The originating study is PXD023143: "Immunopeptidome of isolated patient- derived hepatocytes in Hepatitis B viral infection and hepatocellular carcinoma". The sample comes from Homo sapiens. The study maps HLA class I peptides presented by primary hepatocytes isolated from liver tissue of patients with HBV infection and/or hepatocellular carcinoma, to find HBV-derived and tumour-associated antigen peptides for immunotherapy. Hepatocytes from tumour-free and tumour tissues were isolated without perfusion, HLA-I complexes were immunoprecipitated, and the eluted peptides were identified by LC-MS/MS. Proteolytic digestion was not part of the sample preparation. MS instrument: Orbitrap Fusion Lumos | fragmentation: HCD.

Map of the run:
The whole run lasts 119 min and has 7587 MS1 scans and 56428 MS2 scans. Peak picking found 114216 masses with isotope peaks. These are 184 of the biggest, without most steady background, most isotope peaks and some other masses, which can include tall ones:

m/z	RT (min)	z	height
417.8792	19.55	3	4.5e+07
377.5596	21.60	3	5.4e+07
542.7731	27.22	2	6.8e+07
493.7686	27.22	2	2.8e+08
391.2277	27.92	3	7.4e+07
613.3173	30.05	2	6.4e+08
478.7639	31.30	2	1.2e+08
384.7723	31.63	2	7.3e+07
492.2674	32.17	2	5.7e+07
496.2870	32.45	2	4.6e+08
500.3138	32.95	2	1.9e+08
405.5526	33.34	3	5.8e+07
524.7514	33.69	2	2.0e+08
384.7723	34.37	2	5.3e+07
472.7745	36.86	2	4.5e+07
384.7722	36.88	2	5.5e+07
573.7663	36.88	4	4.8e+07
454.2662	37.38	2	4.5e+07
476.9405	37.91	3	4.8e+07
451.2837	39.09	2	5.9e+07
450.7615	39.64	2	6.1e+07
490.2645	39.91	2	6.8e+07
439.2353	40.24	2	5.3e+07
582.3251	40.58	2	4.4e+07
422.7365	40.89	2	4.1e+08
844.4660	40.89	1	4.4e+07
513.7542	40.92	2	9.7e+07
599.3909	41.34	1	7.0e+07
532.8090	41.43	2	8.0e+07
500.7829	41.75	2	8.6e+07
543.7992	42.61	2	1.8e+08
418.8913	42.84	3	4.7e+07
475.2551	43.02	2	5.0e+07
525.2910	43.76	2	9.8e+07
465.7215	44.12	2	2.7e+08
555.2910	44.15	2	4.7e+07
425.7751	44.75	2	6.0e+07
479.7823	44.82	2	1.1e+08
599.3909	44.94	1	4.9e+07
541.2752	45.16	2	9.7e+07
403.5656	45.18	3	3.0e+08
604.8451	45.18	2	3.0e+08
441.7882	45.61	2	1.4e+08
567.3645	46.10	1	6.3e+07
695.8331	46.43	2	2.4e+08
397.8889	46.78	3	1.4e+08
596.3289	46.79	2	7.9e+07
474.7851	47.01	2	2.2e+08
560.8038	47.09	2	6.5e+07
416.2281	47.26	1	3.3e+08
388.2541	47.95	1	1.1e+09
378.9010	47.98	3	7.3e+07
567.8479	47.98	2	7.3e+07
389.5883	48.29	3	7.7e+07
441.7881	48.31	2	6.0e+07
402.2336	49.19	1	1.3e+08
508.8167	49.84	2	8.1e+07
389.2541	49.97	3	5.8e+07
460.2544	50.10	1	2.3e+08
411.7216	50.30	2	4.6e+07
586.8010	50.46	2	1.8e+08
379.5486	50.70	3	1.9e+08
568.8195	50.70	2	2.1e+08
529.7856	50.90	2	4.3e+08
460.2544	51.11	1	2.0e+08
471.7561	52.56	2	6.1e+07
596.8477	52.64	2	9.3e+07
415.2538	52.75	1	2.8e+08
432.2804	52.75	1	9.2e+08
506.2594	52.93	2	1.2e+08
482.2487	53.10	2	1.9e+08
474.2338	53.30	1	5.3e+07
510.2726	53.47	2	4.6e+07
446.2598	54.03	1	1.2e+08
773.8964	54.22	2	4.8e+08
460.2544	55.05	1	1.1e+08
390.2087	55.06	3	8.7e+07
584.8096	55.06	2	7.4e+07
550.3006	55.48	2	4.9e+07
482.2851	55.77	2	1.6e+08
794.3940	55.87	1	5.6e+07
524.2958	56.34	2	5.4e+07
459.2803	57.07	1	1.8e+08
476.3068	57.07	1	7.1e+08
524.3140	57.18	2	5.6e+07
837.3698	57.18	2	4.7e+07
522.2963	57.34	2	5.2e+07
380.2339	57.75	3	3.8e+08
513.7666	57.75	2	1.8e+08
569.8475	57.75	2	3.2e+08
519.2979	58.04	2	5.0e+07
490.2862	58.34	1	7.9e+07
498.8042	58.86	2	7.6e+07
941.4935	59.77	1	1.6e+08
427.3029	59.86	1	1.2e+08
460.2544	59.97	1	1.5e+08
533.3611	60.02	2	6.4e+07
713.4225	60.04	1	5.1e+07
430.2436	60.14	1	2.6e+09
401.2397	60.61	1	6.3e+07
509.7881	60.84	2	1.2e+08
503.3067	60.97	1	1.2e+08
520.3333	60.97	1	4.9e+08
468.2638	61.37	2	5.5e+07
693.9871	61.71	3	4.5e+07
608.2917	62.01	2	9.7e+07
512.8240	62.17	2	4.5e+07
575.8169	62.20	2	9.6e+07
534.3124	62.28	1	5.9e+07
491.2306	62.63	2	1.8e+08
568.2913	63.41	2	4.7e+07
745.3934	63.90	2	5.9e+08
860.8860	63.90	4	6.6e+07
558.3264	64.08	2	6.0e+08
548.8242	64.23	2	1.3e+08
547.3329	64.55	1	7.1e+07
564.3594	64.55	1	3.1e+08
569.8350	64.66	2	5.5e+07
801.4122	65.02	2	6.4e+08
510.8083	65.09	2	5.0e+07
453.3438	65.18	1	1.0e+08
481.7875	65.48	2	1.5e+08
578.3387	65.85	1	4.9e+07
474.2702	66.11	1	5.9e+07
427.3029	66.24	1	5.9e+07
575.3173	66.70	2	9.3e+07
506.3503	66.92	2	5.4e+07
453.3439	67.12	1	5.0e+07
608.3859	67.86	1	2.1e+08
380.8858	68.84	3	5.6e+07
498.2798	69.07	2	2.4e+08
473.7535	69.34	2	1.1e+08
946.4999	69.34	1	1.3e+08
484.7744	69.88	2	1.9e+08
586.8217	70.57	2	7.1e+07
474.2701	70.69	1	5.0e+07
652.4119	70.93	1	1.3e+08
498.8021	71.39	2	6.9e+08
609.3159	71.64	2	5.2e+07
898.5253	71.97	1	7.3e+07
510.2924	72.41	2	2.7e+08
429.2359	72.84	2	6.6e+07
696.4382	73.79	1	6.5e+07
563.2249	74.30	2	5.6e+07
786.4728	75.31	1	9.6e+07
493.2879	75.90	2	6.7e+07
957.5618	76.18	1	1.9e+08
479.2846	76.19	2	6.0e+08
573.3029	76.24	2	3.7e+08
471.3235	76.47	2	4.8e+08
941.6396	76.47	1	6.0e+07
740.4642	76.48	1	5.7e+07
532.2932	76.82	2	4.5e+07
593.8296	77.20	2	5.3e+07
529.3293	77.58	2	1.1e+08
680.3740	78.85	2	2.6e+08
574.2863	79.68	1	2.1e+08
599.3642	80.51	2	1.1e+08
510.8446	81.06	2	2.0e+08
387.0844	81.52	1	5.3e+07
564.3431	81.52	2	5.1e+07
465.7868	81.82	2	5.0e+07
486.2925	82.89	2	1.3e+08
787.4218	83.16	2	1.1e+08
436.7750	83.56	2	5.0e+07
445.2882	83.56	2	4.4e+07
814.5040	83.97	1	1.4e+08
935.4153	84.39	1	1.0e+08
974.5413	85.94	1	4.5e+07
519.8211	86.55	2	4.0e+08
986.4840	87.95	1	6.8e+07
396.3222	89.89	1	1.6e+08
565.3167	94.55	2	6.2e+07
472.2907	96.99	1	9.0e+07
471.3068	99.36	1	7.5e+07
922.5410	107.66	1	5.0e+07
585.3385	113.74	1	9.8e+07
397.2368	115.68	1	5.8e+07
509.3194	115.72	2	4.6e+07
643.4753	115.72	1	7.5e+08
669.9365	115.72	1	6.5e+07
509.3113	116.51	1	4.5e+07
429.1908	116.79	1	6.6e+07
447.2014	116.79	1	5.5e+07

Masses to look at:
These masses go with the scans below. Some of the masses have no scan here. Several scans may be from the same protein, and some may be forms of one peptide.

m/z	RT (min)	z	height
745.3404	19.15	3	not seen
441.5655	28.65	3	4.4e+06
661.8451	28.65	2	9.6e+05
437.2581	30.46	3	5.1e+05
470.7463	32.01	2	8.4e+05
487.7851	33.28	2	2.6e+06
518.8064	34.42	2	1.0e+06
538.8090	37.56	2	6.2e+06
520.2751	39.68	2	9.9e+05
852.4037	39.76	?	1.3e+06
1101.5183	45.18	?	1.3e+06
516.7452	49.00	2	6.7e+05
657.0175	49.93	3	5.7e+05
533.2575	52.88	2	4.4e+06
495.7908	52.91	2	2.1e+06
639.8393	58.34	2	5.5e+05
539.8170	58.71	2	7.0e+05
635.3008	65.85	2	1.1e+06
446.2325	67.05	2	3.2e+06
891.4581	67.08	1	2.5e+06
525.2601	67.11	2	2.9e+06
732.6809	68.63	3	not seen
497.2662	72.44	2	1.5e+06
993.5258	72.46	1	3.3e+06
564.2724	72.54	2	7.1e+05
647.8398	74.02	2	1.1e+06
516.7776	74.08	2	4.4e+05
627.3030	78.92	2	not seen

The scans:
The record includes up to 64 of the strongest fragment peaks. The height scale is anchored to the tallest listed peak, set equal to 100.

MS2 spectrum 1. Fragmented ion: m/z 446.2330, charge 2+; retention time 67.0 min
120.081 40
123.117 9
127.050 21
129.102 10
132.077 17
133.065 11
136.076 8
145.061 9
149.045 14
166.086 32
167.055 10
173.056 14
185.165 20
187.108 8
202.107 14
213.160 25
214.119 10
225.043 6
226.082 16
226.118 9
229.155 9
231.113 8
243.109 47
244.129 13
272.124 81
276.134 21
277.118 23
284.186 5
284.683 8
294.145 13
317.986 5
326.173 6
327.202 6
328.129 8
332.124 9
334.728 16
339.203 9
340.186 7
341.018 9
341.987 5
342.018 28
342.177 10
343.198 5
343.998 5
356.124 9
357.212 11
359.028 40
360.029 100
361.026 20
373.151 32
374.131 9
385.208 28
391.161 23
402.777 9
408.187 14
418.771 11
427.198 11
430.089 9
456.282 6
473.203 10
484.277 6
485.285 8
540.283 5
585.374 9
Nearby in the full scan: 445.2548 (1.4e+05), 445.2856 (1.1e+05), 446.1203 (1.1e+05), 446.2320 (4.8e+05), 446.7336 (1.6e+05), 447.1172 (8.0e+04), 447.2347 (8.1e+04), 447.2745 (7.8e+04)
Sequences that fit:
1. GDVLVNQF, 99%
Protein: A-kinase anchor protein 13 (AKAP13, Q12802)
Matched peaks: 166.086: y1, 294.145: y2, 408.187: y3, 173.056: b2, 272.124: b3, 385.208: b4, 484.277: b5, 276.134: y2-H2O, 277.118: y2-NH3, 391.161: y3-NH3, 145.061: a2, 244.129: a3, 357.212: a4, 456.282: a5, 327.202: int(LVN), 342.177: int(VNQ), 120.081: imm. F

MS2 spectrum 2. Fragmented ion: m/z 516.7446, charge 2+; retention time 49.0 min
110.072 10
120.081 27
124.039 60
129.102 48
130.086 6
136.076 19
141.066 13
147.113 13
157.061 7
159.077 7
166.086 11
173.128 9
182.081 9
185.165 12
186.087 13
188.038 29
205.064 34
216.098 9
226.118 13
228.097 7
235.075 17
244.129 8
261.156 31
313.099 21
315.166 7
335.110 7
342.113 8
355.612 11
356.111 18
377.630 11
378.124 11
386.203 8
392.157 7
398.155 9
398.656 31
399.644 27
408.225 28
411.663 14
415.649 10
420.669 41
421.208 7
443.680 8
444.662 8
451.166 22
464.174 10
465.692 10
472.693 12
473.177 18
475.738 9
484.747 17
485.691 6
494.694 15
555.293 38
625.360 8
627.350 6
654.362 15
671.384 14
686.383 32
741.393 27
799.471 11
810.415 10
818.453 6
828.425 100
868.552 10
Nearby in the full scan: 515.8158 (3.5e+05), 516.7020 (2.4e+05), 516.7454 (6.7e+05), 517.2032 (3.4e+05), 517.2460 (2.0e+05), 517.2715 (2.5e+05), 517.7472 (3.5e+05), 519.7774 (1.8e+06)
Sequences that fit:
1. GM[Oxidation]SSVFFNK, 99%
Protein: Cytosolic 10-formyltetrahydrofolate dehydrogenase (ALDH1L1, O75891)
Matched peaks: 147.113: y1, 261.156: y2, 408.225: y3, 555.293: y4, 654.362: y5, 741.393: y6, 828.425: y7, 205.064: b2, 129.102: y1-H2O, 130.086: y1-NH3, 244.129: y2-NH3, 810.415: y7-H2O, 141.066: b2-CH4SO, 228.097: b3-CH4SO, 484.747: parent-CH4SO²⁺, 421.208: int(SSVF), 120.081: imm. F

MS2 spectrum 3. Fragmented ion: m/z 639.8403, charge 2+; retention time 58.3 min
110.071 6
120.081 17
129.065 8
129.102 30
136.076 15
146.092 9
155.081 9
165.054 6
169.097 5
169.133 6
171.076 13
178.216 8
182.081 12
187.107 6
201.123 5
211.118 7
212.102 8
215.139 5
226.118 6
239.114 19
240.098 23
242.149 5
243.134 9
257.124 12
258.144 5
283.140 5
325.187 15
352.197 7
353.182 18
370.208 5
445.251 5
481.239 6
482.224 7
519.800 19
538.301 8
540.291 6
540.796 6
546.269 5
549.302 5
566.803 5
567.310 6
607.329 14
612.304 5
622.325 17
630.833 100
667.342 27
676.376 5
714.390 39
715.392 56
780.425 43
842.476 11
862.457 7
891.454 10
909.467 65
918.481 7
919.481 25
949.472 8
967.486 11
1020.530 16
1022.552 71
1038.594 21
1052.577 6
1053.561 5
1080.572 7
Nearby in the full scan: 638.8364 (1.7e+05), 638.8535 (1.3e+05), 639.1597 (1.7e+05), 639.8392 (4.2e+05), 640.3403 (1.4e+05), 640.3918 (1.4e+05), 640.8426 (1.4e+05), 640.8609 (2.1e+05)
Sequences that fit:
1. QQIEIERSLY, 99%
Protein: Large ribosomal subunit protein mL46 (MRPL46, Q9H2W6)
Matched peaks: 182.081: y1, 538.301: y4, 667.342: y5, 780.425: y6, 909.467: y7, 1022.552: y8, 257.124: b2, 370.208: b3, 549.302: b9²⁺, 891.454: y7-H2O, 566.803: y9-H2O²⁺, 239.114: b2-H2O, 240.098: b2-NH3, 352.197: b3-H2O, 353.182: b3-NH3, 481.239: b4-H2O, 482.224: b4-NH3, 967.486: b8-NH3, 1080.572: b9-NH3, 540.291: b9-H2O²⁺, 630.833: parent-H2O²⁺, 201.123: int(SL), 215.139: int(IE-CO), 242.149: int(QI), 243.134: int(IE), 136.076: imm. Y, 540.796: b9-H2O²⁺ iso1, 567.310: y9-H2O²⁺ iso1

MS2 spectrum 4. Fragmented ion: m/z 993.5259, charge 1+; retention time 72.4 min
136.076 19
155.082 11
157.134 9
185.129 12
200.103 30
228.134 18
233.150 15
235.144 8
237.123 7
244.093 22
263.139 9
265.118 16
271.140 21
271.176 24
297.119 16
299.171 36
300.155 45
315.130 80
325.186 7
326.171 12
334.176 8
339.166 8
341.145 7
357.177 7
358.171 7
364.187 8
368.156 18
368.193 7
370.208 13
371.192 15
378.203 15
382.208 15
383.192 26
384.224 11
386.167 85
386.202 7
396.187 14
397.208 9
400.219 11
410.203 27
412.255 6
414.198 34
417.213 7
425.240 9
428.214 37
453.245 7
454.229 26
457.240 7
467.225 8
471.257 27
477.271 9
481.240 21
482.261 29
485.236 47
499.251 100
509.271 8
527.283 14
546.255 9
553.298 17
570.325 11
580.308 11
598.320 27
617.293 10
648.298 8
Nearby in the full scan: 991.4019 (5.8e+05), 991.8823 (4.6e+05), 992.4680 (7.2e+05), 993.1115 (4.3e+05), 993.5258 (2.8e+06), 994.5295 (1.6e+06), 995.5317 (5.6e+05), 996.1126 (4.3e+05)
Sequences that fit:
1. ALDAGAVYTL, 99%
Protein: Cytosolic 10-formyltetrahydrofolate dehydrogenase (ALDH1L1, O75891)
Matched peaks: 233.150: y2, 185.129: b2, 300.155: b3, 371.192: b4, 428.214: b5, 499.251: b6, 598.320: b7, 378.203: y3-H2O, 477.271: y4-H2O, 410.203: b5-H2O, 481.240: b6-H2O, 580.308: b7-H2O, 157.134: a2, 400.219: a5, 471.257: a6, 570.325: a7, 200.103: int(AGA), 228.134: int(GAV), 244.093: int(DAG), 299.171: int(AGAV), 315.130: int(DAGA), 334.176: int(AVY), 357.177: int(LDAG), 364.187: int(VYT), 136.076: imm. Y

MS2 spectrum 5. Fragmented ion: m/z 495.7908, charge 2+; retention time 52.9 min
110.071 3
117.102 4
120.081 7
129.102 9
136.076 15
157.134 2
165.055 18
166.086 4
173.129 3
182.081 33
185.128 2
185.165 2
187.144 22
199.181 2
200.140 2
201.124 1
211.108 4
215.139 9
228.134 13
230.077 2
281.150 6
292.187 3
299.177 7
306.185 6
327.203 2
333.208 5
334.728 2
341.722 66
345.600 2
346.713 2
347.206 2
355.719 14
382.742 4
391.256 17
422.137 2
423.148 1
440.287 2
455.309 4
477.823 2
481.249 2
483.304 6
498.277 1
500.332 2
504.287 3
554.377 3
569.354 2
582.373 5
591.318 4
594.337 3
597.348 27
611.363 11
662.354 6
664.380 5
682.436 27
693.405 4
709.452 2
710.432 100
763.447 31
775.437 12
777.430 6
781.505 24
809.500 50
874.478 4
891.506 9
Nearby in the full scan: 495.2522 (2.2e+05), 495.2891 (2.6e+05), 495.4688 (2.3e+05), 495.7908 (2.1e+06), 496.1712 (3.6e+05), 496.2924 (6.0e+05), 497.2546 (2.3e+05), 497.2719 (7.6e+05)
Sequences that fit:
1. VQVRNLVY, 99%
Protein: Macrophage-expressed gene 1 protein (MPEG1, Q2M385)
Matched peaks: 182.081: y1, 281.150: y2, 664.380: y5, 763.447: y6, 891.506: y7, 228.134: b2, 327.203: b3, 483.304: b4, 597.348: b5, 299.177: b5²⁺, 710.432: b6, 355.719: b6²⁺, 809.500: b7, 874.478: y7-NH3, 211.108: b2-NH3, 693.405: b6-NH3, 346.713: b6-H2O²⁺, 347.206: b6-NH3²⁺, 200.140: a2, 455.309: a4, 569.354: a5, 682.436: a6, 781.505: a7, 498.277: int(QVRN), 136.076: imm. Y

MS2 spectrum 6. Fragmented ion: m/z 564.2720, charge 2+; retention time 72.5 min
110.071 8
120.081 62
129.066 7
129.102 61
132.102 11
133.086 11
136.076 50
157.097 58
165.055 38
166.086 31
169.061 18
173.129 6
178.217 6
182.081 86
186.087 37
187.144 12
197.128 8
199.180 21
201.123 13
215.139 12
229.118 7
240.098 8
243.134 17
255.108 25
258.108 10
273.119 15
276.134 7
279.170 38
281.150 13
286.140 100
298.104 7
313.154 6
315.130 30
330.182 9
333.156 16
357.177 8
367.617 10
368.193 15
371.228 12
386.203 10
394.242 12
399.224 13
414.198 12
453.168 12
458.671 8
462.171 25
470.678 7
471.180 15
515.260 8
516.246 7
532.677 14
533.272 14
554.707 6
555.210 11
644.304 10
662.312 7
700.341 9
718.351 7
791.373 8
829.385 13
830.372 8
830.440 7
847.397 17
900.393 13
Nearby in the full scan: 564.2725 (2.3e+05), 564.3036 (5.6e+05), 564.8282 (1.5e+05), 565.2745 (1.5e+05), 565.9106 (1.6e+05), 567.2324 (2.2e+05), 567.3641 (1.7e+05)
Sequences that fit:
1. GQSLFGQEVY, 99%
Protein: Cytosolic 10-formyltetrahydrofolate dehydrogenase (ALDH1L1, O75891) (or a close relative)
Matched peaks: 182.081: y1, 281.150: y2, 186.087: b2, 273.119: b3, 386.203: b4, 533.272: b5, 718.351: b7, 847.397: b8, 169.061: b2-NH3, 255.108: b3-H2O, 368.193: b4-H2O, 515.260: b5-H2O, 516.246: b5-NH3, 700.341: b7-H2O, 829.385: b8-H2O, 830.372: b8-NH3, 315.130: int(GQE), 333.156: int(FGQ), 357.177: int(QEV), 414.198: int(GQEV), 120.081: imm. F, 136.076: imm. Y

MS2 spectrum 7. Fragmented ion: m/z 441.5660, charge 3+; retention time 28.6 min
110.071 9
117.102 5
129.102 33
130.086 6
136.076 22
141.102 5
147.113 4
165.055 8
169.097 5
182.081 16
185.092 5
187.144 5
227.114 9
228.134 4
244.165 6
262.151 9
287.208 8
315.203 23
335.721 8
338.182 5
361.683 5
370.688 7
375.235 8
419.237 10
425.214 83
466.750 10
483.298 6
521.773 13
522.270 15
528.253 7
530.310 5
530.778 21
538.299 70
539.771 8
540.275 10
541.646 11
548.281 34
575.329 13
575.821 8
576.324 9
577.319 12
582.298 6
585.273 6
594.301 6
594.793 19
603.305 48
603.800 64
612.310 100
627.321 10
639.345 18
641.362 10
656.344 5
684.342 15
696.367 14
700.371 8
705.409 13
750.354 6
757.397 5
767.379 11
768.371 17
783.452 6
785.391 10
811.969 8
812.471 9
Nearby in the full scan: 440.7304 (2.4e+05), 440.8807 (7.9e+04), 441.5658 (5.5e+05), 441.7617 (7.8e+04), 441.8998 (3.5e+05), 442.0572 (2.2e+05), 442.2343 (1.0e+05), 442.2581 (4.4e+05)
Sequences that fit:
1. VQRENGTISRY, 99%
Protein: Alpha-1-acid glycoprotein 1 (ORM1, P02763)
Matched peaks: 182.081: y1, 338.182: y2, 425.214: y3, 538.299: y4, 639.345: y5, 696.367: y6, 548.281: y9²⁺, 612.310: y10²⁺, 228.134: b2, 627.321: b5, 684.342: b6, 785.391: b7, 539.771: y9-NH3²⁺, 603.305: y10-H2O²⁺, 603.800: y10-NH3²⁺, 767.379: b7-H2O, 768.371: b7-NH3, 656.344: a6, 757.397: a7, 528.253: int(QREN), 136.076: imm. Y

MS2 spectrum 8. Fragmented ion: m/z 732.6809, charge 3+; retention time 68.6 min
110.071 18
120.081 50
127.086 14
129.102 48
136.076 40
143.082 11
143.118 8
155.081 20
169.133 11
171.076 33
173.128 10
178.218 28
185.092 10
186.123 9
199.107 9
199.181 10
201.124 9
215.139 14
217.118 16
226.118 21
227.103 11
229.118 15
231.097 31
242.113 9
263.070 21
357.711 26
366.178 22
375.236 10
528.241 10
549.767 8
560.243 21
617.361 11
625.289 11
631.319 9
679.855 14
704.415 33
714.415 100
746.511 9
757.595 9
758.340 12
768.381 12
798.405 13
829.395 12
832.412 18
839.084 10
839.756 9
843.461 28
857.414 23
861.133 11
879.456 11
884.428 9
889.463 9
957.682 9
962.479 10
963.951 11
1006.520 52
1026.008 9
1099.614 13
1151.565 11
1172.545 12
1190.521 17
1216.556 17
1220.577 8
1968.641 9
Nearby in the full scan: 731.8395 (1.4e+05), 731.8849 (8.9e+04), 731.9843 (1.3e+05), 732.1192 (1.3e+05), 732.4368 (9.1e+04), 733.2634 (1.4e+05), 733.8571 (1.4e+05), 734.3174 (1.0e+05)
Sequences that fit:
1. FDHSGTLVM[Oxidation]DAYEPEISRL, 90%
Protein: Signal peptidase complex subunit 2 (SPCS2, Q15005)
Matched peaks: 375.236: y3, 617.361: y5, 714.415: y6, 357.711: y6²⁺, 843.461: y7, 1006.520: y8, 758.340: b7, 857.414: b8, 560.243: b10²⁺, 1190.521: b11, 110.071: imm. H, 120.081: imm. F, 136.076: imm. Y

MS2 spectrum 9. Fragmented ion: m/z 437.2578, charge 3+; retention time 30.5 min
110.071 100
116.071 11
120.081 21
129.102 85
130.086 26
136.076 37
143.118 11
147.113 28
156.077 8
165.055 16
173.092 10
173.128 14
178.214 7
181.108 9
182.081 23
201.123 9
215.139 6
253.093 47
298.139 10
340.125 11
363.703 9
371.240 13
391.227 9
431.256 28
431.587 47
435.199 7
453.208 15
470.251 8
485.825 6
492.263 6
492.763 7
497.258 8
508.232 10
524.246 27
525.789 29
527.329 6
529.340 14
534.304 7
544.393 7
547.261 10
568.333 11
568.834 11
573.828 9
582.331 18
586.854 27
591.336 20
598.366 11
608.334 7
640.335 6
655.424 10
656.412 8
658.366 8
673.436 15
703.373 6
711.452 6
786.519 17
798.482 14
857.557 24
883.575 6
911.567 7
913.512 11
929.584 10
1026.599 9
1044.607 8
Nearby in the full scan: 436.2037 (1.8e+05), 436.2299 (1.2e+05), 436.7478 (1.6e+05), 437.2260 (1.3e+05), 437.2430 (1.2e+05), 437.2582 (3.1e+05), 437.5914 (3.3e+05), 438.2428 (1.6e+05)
Sequences that fit:
1. HDSLAIERKIK, 99%
Protein: Signal peptidase complex subunit 2 (SPCS2, Q15005)
Matched peaks: 147.113: y1, 544.393: y4, 673.436: y5, 786.519: y6, 857.557: y7, 485.825: y8²⁺, 529.340: y9²⁺, 586.854: y10²⁺, 253.093: b2, 340.125: b3, 453.208: b4, 524.246: b5, 525.789: b9²⁺, 582.331: b10²⁺, 129.102: y1-H2O, 130.086: y1-NH3, 655.424: y5-H2O, 656.412: y5-NH3, 435.199: b4-H2O, 431.256: parent-H2O³⁺, 431.587: parent-NH3³⁺, 173.128: int(SL-CO), 201.123: int(SL), 527.329: int(IERK), 110.071: imm. H

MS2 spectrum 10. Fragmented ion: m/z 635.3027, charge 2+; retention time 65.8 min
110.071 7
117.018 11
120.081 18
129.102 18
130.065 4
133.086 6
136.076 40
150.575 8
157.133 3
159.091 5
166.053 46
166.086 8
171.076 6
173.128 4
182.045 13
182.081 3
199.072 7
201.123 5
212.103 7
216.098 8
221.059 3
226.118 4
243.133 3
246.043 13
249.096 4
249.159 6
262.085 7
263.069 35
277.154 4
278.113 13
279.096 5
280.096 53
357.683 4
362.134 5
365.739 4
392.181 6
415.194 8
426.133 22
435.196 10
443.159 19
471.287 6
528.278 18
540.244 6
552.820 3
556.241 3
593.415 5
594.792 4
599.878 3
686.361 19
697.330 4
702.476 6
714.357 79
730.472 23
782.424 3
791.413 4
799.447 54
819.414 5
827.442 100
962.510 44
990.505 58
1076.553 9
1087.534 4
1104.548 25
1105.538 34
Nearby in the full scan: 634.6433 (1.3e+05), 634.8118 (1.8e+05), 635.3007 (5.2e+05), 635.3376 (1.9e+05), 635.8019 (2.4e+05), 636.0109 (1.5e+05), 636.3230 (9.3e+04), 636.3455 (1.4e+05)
Sequences that fit:
1. REELWIYNM[Oxidation], 99%
Protein: Kelch domain-containing protein 2 (KLHDC2, Q9Y2U9)
Matched peaks: 166.053: y1, 280.096: y2, 443.159: y3, 556.241: y4, 415.194: b3, 528.278: b4, 714.357: b5, 357.683: b5²⁺, 827.442: b6, 990.505: b7, 1104.548: b8, 216.098: y2-CH4SO, 262.085: y2-H2O, 263.069: y2-NH3, 426.133: y3-NH3, 791.413: y6-CH4SO, 697.330: b5-NH3, 686.361: a5, 799.447: a6, 962.510: a7, 1076.553: a8, 243.133: int(EL), 249.159: int(IY-CO), 277.154: int(IY), 278.113: int(YN), 136.076: imm. Y, 159.091: imm. W

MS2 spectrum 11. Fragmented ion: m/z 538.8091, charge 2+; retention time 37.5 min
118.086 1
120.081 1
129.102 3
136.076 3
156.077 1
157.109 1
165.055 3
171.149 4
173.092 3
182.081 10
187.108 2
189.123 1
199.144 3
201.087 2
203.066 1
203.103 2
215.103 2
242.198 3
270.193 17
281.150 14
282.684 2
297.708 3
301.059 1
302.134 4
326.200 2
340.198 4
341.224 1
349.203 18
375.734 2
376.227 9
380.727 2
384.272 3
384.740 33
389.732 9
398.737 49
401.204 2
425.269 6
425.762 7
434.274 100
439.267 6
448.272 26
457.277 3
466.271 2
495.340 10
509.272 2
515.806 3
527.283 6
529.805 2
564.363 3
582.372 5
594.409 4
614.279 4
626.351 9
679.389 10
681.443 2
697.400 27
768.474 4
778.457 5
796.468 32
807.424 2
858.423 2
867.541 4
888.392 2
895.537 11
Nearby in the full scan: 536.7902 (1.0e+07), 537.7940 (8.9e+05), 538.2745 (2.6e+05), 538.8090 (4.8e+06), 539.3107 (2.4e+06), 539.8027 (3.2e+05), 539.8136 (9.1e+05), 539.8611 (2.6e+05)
Sequences that fit:
1. RIPKSDVVY, 99%
Protein: Alpha-1-acid glycoprotein 1 (ORM1, P02763)
Matched peaks: 182.081: y1, 281.150: y2, 807.424: y7, 270.193: b2, 495.340: b4, 582.372: b5, 697.400: b6, 349.203: b6²⁺, 796.468: b7, 398.737: b7²⁺, 895.537: b8, 448.272: b8²⁺, 564.363: b5-H2O, 282.684: b5-H2O²⁺, 679.389: b6-H2O, 340.198: b6-H2O²⁺, 778.457: b7-H2O, 389.732: b7-H2O²⁺, 439.267: b8-H2O²⁺, 242.198: a2, 768.474: a7, 867.541: a8, 529.805: parent-H2O²⁺, 171.149: int(VV-CO), 187.108: int(DV-CO), 199.144: int(VV), 203.066: int(SD), 215.103: int(DV), 302.134: int(SDV), 401.204: int(SDVV), 527.283: int(PKSDV), 626.351: int(PKSDVV), 136.076: imm. Y

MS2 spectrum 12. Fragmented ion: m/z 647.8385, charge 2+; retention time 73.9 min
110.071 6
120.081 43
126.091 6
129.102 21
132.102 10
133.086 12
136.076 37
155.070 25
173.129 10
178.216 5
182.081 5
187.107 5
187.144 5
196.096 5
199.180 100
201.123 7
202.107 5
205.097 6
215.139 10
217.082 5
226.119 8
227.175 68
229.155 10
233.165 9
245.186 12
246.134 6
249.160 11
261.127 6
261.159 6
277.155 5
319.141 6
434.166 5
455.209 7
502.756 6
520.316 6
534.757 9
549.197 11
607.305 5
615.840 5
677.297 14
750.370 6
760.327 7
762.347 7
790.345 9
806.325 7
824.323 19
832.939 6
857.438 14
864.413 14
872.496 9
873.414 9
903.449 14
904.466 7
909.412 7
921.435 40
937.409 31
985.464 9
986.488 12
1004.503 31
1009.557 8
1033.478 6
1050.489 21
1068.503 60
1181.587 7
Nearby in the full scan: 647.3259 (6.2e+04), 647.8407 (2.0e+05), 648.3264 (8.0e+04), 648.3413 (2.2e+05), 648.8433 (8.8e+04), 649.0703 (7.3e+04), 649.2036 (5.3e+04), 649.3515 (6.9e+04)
Sequences that fit:
1. ILFGNDDKM[Oxidation]LL, 99%
Protein: Cytosolic 10-formyltetrahydrofolate dehydrogenase (ALDH1L1, O75891)
Matched peaks: 132.102: y1, 245.186: y2, 520.316: y4, 750.370: y6, 864.413: y7, 921.435: y8, 1068.503: y9, 534.757: y9²⁺, 1181.587: y10, 227.175: b2, 903.449: b8, 1050.489: b9, 857.438: y8-CH4SO, 1004.503: y9-CH4SO, 502.756: y9-CH4SO²⁺, 986.488: b9-CH4SO, 199.180: a2, 615.840: parent-CH4SO²⁺, 205.097: int(FG), 233.165: int(LF-CO), 261.127: int(M[Oxidation]L), 261.159: int(LF), 319.141: int(FGN), 434.166: int(FGND), 120.081: imm. F

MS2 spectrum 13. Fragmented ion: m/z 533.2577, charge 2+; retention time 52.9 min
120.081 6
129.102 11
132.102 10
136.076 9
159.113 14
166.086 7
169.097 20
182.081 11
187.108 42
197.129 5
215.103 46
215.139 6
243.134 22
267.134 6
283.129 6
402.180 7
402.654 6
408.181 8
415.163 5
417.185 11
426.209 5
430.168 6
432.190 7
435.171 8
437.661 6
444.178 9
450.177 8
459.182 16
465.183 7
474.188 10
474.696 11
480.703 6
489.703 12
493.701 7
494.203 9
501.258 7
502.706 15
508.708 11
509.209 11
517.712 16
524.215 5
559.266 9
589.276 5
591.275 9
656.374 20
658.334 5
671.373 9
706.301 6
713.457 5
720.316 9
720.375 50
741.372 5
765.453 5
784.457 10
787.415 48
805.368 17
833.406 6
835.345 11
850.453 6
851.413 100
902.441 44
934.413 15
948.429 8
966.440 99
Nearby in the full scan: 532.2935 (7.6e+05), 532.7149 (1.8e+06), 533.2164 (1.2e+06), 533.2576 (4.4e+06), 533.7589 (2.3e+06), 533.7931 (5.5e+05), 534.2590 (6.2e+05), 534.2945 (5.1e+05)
Sequences that fit:
1. VDMGRVM[Oxidation]EL, 99%
Protein: Macrophage-expressed gene 1 protein (MPEG1, Q2M385)
Matched peaks: 132.102: y1, 408.181: y3, 720.375: y6, 851.413: y7, 426.209: y7²⁺, 966.440: y8, 215.103: b2, 559.266: b5, 658.334: b6, 805.368: b7, 934.413: b8, 243.134: y2-H2O, 656.374: y6-CH4SO, 787.415: y7-CH4SO, 833.406: y7-H2O, 902.441: y8-CH4SO, 948.429: y8-H2O, 741.372: b7-CH4SO, 187.108: a2, 501.258: parent-CH4SO²⁺

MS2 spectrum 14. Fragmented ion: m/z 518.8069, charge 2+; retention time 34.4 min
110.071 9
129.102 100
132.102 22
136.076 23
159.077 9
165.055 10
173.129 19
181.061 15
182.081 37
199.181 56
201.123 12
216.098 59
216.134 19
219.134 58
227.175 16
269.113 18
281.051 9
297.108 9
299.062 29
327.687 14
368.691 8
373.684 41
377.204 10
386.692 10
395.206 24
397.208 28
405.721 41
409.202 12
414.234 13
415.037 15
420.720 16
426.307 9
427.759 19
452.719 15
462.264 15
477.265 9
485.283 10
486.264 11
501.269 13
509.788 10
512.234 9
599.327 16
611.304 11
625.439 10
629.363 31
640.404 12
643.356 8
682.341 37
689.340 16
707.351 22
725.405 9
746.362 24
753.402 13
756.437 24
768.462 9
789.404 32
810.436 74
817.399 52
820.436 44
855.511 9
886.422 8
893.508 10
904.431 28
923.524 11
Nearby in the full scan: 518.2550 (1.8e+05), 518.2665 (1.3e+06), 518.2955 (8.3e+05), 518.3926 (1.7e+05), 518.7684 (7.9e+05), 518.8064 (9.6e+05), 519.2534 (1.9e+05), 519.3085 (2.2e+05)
Sequences that fit:
1. IIKAVDSKY, 99%
Protein: Microsomal triglyceride transfer protein large subunit (MTTP, P55157)
Matched peaks: 182.081: y1, 397.208: y3, 512.234: y4, 611.304: y5, 682.341: y6, 810.436: y7, 405.721: y7²⁺, 923.524: y8, 462.264: y8²⁺, 227.175: b2, 426.307: b4, 640.404: b6, 199.181: a2, 414.234: int(KAVD), 136.076: imm. Y
Further peaks fit a co-eluting peptide: SQIRNM[Oxidation]ASL, 2+, precursor 518.27. Ions: 132.102: y1, 216.098: b2, 219.134: y2, 485.283: b4, 599.327: b5, 707.351: y6, 746.362: b6, 817.399: b7, 820.436: y7, 904.431: b8

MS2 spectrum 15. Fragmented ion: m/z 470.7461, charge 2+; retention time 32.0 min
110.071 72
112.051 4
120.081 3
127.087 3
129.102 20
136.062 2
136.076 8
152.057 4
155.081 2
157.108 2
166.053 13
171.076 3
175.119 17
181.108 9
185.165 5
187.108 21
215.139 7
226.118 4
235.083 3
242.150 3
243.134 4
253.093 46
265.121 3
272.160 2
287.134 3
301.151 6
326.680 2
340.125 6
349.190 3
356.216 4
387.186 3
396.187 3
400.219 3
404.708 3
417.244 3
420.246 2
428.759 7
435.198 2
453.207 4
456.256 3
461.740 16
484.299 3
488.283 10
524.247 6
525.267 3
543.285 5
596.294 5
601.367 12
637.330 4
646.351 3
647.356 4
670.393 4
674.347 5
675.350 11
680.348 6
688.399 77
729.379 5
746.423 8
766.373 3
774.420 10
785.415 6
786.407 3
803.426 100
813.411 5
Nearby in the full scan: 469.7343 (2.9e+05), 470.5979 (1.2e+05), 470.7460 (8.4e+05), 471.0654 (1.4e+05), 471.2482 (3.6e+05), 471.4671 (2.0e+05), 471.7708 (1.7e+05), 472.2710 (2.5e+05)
Relative to scan 9, the neutral mass is about 369.27 Da lighter. Shared peaks include scan 9's b2, b3, b4 and b5. Moved by the same mass: that scan's y4 to 175.119 (y1 here), y6 to 417.244 (y3 here), y7 to 488.283 (y4 here).
Sequences that fit:
1. HDSLAIER, 99%
Protein: Signal peptidase complex subunit 2 (SPCS2, Q15005)
Matched peaks: 175.119: y1, 417.244: y3, 488.283: y4, 601.367: y5, 688.399: y6, 803.426: y7, 253.093: b2, 340.125: b3, 453.207: b4, 524.247: b5, 637.330: b6, 766.373: b7, 157.108: y1-H2O, 287.134: y2-NH3, 400.219: y3-NH3, 670.393: y6-H2O, 785.415: y7-H2O, 235.083: b2-H2O, 435.198: b4-H2O, 461.740: parent-H2O²⁺, 215.139: int(IE-CO), 243.134: int(IE), 272.160: int(SLA), 387.186: int(DSLA), 110.071: imm. H

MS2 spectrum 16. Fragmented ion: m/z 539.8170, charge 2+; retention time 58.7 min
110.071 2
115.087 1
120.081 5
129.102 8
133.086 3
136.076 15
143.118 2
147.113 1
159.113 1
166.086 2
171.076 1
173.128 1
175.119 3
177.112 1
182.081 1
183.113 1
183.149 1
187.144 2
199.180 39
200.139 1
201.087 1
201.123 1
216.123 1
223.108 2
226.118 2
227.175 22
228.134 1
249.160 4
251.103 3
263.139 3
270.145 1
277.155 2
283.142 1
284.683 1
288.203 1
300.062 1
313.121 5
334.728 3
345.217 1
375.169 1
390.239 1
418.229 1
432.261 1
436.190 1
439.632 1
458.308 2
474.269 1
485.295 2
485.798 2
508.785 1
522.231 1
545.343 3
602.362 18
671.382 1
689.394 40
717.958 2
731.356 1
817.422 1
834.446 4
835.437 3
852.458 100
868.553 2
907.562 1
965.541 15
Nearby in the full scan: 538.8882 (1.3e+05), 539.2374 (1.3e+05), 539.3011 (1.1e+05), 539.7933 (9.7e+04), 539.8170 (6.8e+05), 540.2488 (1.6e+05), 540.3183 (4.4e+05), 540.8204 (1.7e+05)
Sequences that fit:
1. ILYSGSGILR, 99%
Protein: Microsomal triglyceride transfer protein large subunit (MTTP, P55157)
Matched peaks: 175.119: y1, 288.203: y2, 458.308: y4, 545.343: y5, 602.362: y6, 689.394: y7, 852.458: y8, 965.541: y9, 227.175: b2, 390.239: b3, 671.382: y7-H2O, 834.446: y8-H2O, 835.437: y8-NH3, 474.269: y9-H2O²⁺, 199.180: a2, 223.108: int(YS-CO), 249.160: int(LY-CO), 251.103: int(YS), 277.155: int(LY), 136.076: imm. Y

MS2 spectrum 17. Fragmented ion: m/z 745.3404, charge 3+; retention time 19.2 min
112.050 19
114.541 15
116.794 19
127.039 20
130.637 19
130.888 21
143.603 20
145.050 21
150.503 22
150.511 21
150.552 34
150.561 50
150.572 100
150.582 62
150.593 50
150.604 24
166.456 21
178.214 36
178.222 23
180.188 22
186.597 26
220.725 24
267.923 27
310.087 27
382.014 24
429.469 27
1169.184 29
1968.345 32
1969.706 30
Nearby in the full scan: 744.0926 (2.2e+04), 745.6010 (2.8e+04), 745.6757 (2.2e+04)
Sequences that fit: no peptide assigned

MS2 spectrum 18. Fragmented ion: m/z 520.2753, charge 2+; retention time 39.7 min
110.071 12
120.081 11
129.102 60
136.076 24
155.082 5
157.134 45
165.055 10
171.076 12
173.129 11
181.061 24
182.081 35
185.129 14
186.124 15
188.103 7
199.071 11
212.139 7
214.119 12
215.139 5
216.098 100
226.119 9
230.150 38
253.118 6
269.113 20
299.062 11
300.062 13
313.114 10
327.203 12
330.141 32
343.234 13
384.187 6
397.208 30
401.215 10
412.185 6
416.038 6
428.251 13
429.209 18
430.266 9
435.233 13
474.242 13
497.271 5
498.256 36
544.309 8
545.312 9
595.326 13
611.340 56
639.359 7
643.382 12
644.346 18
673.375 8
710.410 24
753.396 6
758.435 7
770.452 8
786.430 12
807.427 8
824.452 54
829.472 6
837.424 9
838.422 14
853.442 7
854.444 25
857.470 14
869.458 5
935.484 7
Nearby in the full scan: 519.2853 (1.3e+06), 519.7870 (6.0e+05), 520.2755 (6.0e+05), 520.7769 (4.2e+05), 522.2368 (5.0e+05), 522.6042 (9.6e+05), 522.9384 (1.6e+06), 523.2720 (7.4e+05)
Sequences that fit:
1. SQNVLTKSY, 99%
Protein: Macrophage-expressed gene 1 protein (MPEG1, Q2M385)
Matched peaks: 182.081: y1, 269.113: y2, 397.208: y3, 498.256: y4, 611.340: y5, 710.410: y6, 824.452: y7, 216.098: b2, 330.141: b3, 429.209: b4, 807.427: y7-NH3, 935.484: y8-NH3, 199.071: b2-NH3, 313.114: b3-NH3, 412.185: b4-NH3, 188.103: a2, 401.215: a4, 186.124: int(NV-CO), 212.139: int(TK-H2O), 214.119: int(NV), 215.139: int(LT), 230.150: int(TK), 327.203: int(NVL), 343.234: int(LTK), 428.251: int(NVLT), 430.266: int(LTKS), 136.076: imm. Y

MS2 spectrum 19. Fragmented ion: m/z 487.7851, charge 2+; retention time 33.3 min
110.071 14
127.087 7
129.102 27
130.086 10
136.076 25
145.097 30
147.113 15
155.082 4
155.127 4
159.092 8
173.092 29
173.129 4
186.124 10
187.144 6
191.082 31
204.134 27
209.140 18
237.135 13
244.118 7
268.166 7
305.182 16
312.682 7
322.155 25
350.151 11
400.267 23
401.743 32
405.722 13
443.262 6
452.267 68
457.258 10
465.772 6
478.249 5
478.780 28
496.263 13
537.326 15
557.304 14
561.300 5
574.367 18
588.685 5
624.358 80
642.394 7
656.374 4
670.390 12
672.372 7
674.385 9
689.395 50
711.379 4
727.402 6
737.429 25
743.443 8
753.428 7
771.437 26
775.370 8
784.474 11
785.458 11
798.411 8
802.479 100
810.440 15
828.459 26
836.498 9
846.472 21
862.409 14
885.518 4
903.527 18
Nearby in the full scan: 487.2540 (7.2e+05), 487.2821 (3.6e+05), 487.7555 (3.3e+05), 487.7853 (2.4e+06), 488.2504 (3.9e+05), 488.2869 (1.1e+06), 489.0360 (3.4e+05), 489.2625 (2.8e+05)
Sequences that fit:
1. ATLDRITGK, 99%
Protein: Alpha-1-acid glycoprotein 1 (ORM1, P02763) (or a close relative)
Matched peaks: 147.113: y1, 204.134: y2, 305.182: y3, 574.367: y5, 689.395: y6, 802.479: y7, 401.743: y7²⁺, 903.527: y8, 452.267: y8²⁺, 173.092: b2, 557.304: b5, 670.390: b6, 771.437: b7, 828.459: b8, 129.102: y1-H2O, 130.086: y1-NH3, 186.124: y2-H2O, 672.372: y6-NH3, 784.474: y7-H2O, 785.458: y7-NH3, 885.518: y8-H2O, 443.262: y8-H2O²⁺, 155.082: b2-H2O, 268.166: b3-H2O, 753.428: b7-H2O, 810.440: b8-H2O, 145.097: a2, 642.394: a6, 743.443: a7, 478.780: parent-H2O²⁺

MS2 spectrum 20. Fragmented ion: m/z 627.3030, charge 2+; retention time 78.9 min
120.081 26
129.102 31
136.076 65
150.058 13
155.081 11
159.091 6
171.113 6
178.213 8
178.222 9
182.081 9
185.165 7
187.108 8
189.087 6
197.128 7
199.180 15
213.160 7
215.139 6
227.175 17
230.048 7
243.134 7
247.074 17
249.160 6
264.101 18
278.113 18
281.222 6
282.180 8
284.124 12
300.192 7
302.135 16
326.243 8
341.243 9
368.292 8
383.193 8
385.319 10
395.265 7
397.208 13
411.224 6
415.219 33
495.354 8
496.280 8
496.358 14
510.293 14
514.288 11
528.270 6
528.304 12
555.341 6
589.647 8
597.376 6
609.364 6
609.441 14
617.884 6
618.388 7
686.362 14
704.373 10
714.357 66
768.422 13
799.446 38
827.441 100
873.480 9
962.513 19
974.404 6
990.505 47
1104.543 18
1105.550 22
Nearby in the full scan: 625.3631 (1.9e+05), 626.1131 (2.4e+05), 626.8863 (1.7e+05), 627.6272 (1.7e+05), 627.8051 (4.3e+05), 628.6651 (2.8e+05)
Relative to scan 10, the neutral mass is about 16.00 Da lighter. Recurring here: that scan's b5, b6, b7 and b8. Moved by the same mass: scan 10's y1 to 150.058, y2 to 264.101.
Sequences that fit:
1. REELWIYNM, 99%
Protein: Kelch domain-containing protein 2 (KLHDC2, Q9Y2U9)
Matched peaks: 150.058: y1, 264.101: y2, 714.357: b5, 827.441: b6, 990.505: b7, 1104.543: b8, 247.074: y2-NH3, 686.362: a5, 799.446: a6, 962.513: a7, 136.076: imm. Y, 159.091: imm. W, 1105.550: b8 iso1

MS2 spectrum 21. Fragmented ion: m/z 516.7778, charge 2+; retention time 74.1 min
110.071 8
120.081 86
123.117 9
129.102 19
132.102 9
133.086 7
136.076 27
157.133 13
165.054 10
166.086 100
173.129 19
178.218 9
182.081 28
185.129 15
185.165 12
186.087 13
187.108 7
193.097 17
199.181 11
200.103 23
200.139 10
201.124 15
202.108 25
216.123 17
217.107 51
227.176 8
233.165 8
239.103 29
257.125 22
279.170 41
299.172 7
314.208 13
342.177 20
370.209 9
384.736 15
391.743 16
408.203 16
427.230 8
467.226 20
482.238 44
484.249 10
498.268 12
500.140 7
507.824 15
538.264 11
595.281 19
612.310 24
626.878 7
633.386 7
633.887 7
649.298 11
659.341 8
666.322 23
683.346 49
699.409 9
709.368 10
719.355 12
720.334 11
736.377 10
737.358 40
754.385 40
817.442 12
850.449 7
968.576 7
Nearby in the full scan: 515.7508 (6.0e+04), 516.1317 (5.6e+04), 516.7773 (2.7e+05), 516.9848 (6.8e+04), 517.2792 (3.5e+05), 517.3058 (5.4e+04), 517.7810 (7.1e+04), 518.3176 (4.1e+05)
Sequences that fit:
1. AQQGLNAALF, 99%
Protein: Eukaryotic translation initiation factor 5B (EIF5B, O60841)
Matched peaks: 166.086: y1, 279.170: y2, 200.103: b2, 498.268: b5, 612.310: b6, 683.346: b7, 754.385: b8, 595.281: b6-NH3, 666.322: b7-NH3, 736.377: b8-H2O, 737.358: b8-NH3, 850.449: b9-NH3, 257.125: int(NAA), 299.172: int(QGL), 370.209: int(LNAA), 427.230: int(QQGL), 120.081: imm. F

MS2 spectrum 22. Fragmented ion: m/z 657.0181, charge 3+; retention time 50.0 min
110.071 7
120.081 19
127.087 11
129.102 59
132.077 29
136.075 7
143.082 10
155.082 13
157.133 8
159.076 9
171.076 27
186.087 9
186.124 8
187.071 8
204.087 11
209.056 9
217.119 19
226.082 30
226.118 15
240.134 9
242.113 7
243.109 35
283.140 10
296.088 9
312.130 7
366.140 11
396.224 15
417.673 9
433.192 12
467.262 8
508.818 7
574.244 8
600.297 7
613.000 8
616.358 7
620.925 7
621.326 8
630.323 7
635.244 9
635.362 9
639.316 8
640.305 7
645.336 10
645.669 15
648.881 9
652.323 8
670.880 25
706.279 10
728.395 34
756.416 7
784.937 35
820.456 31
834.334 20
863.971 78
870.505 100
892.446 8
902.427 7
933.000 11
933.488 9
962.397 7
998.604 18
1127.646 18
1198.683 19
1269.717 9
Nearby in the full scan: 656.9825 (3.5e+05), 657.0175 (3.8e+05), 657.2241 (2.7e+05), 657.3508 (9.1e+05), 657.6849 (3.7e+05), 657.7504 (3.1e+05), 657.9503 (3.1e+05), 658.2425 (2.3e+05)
Sequences that fit:
1. NQSAIDAAAEKPSVRLTPT, 99%
Protein: Branched-chain alpha-ketoacid dehydrogenase kinase (BCKDK, O14874)
Matched peaks: 217.119: y2, 870.505: y8, 998.604: y9, 1127.646: y10, 1198.683: y11, 1269.717: y12, 635.362: y12²⁺, 670.880: y13²⁺, 728.395: y14²⁺, 784.937: y15²⁺, 820.456: y16²⁺, 863.971: y17²⁺, 243.109: b2, 226.082: b2-NH3, 312.130: b3-H2O, 143.082: int(AA), 159.076: int(SA), 187.071: int(DA)

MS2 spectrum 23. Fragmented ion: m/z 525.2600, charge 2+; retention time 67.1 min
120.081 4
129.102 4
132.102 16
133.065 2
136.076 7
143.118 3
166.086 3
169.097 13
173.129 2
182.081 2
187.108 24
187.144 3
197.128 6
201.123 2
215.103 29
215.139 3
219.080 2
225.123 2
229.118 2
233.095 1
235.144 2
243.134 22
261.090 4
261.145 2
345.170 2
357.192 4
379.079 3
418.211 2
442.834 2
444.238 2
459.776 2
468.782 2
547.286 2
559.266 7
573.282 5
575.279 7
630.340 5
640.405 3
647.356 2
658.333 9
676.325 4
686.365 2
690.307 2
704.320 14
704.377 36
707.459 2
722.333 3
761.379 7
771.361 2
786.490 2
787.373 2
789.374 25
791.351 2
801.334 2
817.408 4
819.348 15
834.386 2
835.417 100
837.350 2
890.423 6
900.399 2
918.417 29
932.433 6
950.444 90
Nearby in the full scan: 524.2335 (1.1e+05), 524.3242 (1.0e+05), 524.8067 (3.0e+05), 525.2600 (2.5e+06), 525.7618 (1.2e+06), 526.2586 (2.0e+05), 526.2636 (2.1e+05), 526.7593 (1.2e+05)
Against scan 13, this peptide measures about 16.00 Da lighter. Recurring here: scan 13's b2, b5, b6 and y1. Shifted by that mass, divided by the ion's charge: that scan's b7 to 789.374, b8 to 918.417, y6 to 704.377, y7 to 835.417, y7²⁺ to 418.211.
Sequences that fit:
1. VDMGRVMEL, 99%
Protein: Macrophage-expressed gene 1 protein (MPEG1, Q2M385)
Matched peaks: 132.102: y1, 261.145: y2, 647.356: y5, 704.377: y6, 835.417: y7, 418.211: y7²⁺, 950.444: y8, 215.103: b2, 559.266: b5, 658.333: b6, 789.374: b7, 918.417: b8, 243.134: y2-H2O, 686.365: y6-H2O, 817.408: y7-H2O, 932.433: y8-H2O, 771.361: b7-H2O, 900.399: b8-H2O, 187.108: a2, 630.340: a6, 761.379: a7, 890.423: a8, 233.095: int(ME-CO), 261.090: int(ME), 345.170: int(MGR), 444.238: int(MGRV)

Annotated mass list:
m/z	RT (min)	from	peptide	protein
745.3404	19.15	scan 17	unlabelled	-
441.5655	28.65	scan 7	VQRENGTISRY	ORM1
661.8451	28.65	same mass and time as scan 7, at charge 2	VQRENGTISRY	ORM1
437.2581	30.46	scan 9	HDSLAIERKIK	SPCS2
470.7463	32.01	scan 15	HDSLAIER	SPCS2
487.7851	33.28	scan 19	ATLDRITGK	ORM1 (or a close relative)
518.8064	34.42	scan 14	IIKAVDSKY	MTTP
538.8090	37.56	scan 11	RIPKSDVVY	ORM1
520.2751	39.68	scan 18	SQNVLTKSY	MPEG1
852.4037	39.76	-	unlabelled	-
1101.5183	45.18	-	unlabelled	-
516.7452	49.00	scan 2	GM[Oxidation]SSVFFNK	ALDH1L1
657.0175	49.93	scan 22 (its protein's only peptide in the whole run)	NQSAIDAAAEKPSVRLTPT	BCKDK (rests on one peptide)
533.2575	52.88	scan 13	VDMGRVM[Oxidation]EL	MPEG1
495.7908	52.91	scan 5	VQVRNLVY	MPEG1
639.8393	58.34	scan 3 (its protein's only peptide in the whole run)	QQIEIERSLY	MRPL46 (rests on one peptide)
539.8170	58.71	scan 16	ILYSGSGILR	MTTP
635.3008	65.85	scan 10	REELWIYNM[Oxidation]	KLHDC2
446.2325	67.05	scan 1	GDVLVNQF	AKAP13
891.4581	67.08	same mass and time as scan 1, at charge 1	GDVLVNQF	AKAP13
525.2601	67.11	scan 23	VDMGRVMEL	MPEG1
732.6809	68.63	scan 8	FDHSGTLVM[Oxidation]DAYEPEISRL	SPCS2
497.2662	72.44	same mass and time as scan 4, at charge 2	ALDAGAVYTL	ALDH1L1
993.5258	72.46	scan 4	ALDAGAVYTL	ALDH1L1
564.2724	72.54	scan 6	GQSLFGQEVY	ALDH1L1 (or a close relative)
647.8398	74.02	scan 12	ILFGNDDKM[Oxidation]LL	ALDH1L1
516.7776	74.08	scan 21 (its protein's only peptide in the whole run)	AQQGLNAALF	EIF5B (rests on one peptide)
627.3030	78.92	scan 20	REELWIYNM	KLHDC2

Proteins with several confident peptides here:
- Scans 2, 4, 6 and 12: 4 peptides of Cytosolic 10-formyltetrahydrofolate dehydrogenase (ALDH1L1, O75891). These scans cover residues 7-16, 278-288, 508-517 and 695-703 of its 902 residues. 1 of the peptides could also come from a close relative.
- Scans 5, 13, 18 and 23: 3 peptides of Macrophage-expressed gene 1 protein (MPEG1, Q2M385). These scans cover residues 57-65, 150-157 and 258-266 of its 716 residues.
- Scans 7, 11 and 19: 3 peptides of Alpha-1-acid glycoprotein 1 (ORM1, P02763). These scans cover residues 34-42, 99-109 and 167-175 of its 201 residues. 1 of the peptides could also come from a close relative.
- Scans 8, 9 and 15: 3 peptides of Signal peptidase complex subunit 2 (SPCS2, Q15005). These scans cover residues 197-226 of its 226 residues.
- Scans 14 and 16: 2 peptides of Microsomal triglyceride transfer protein large subunit (MTTP, P55157). These scans cover residues 276-284 and 635-644 of its 894 residues.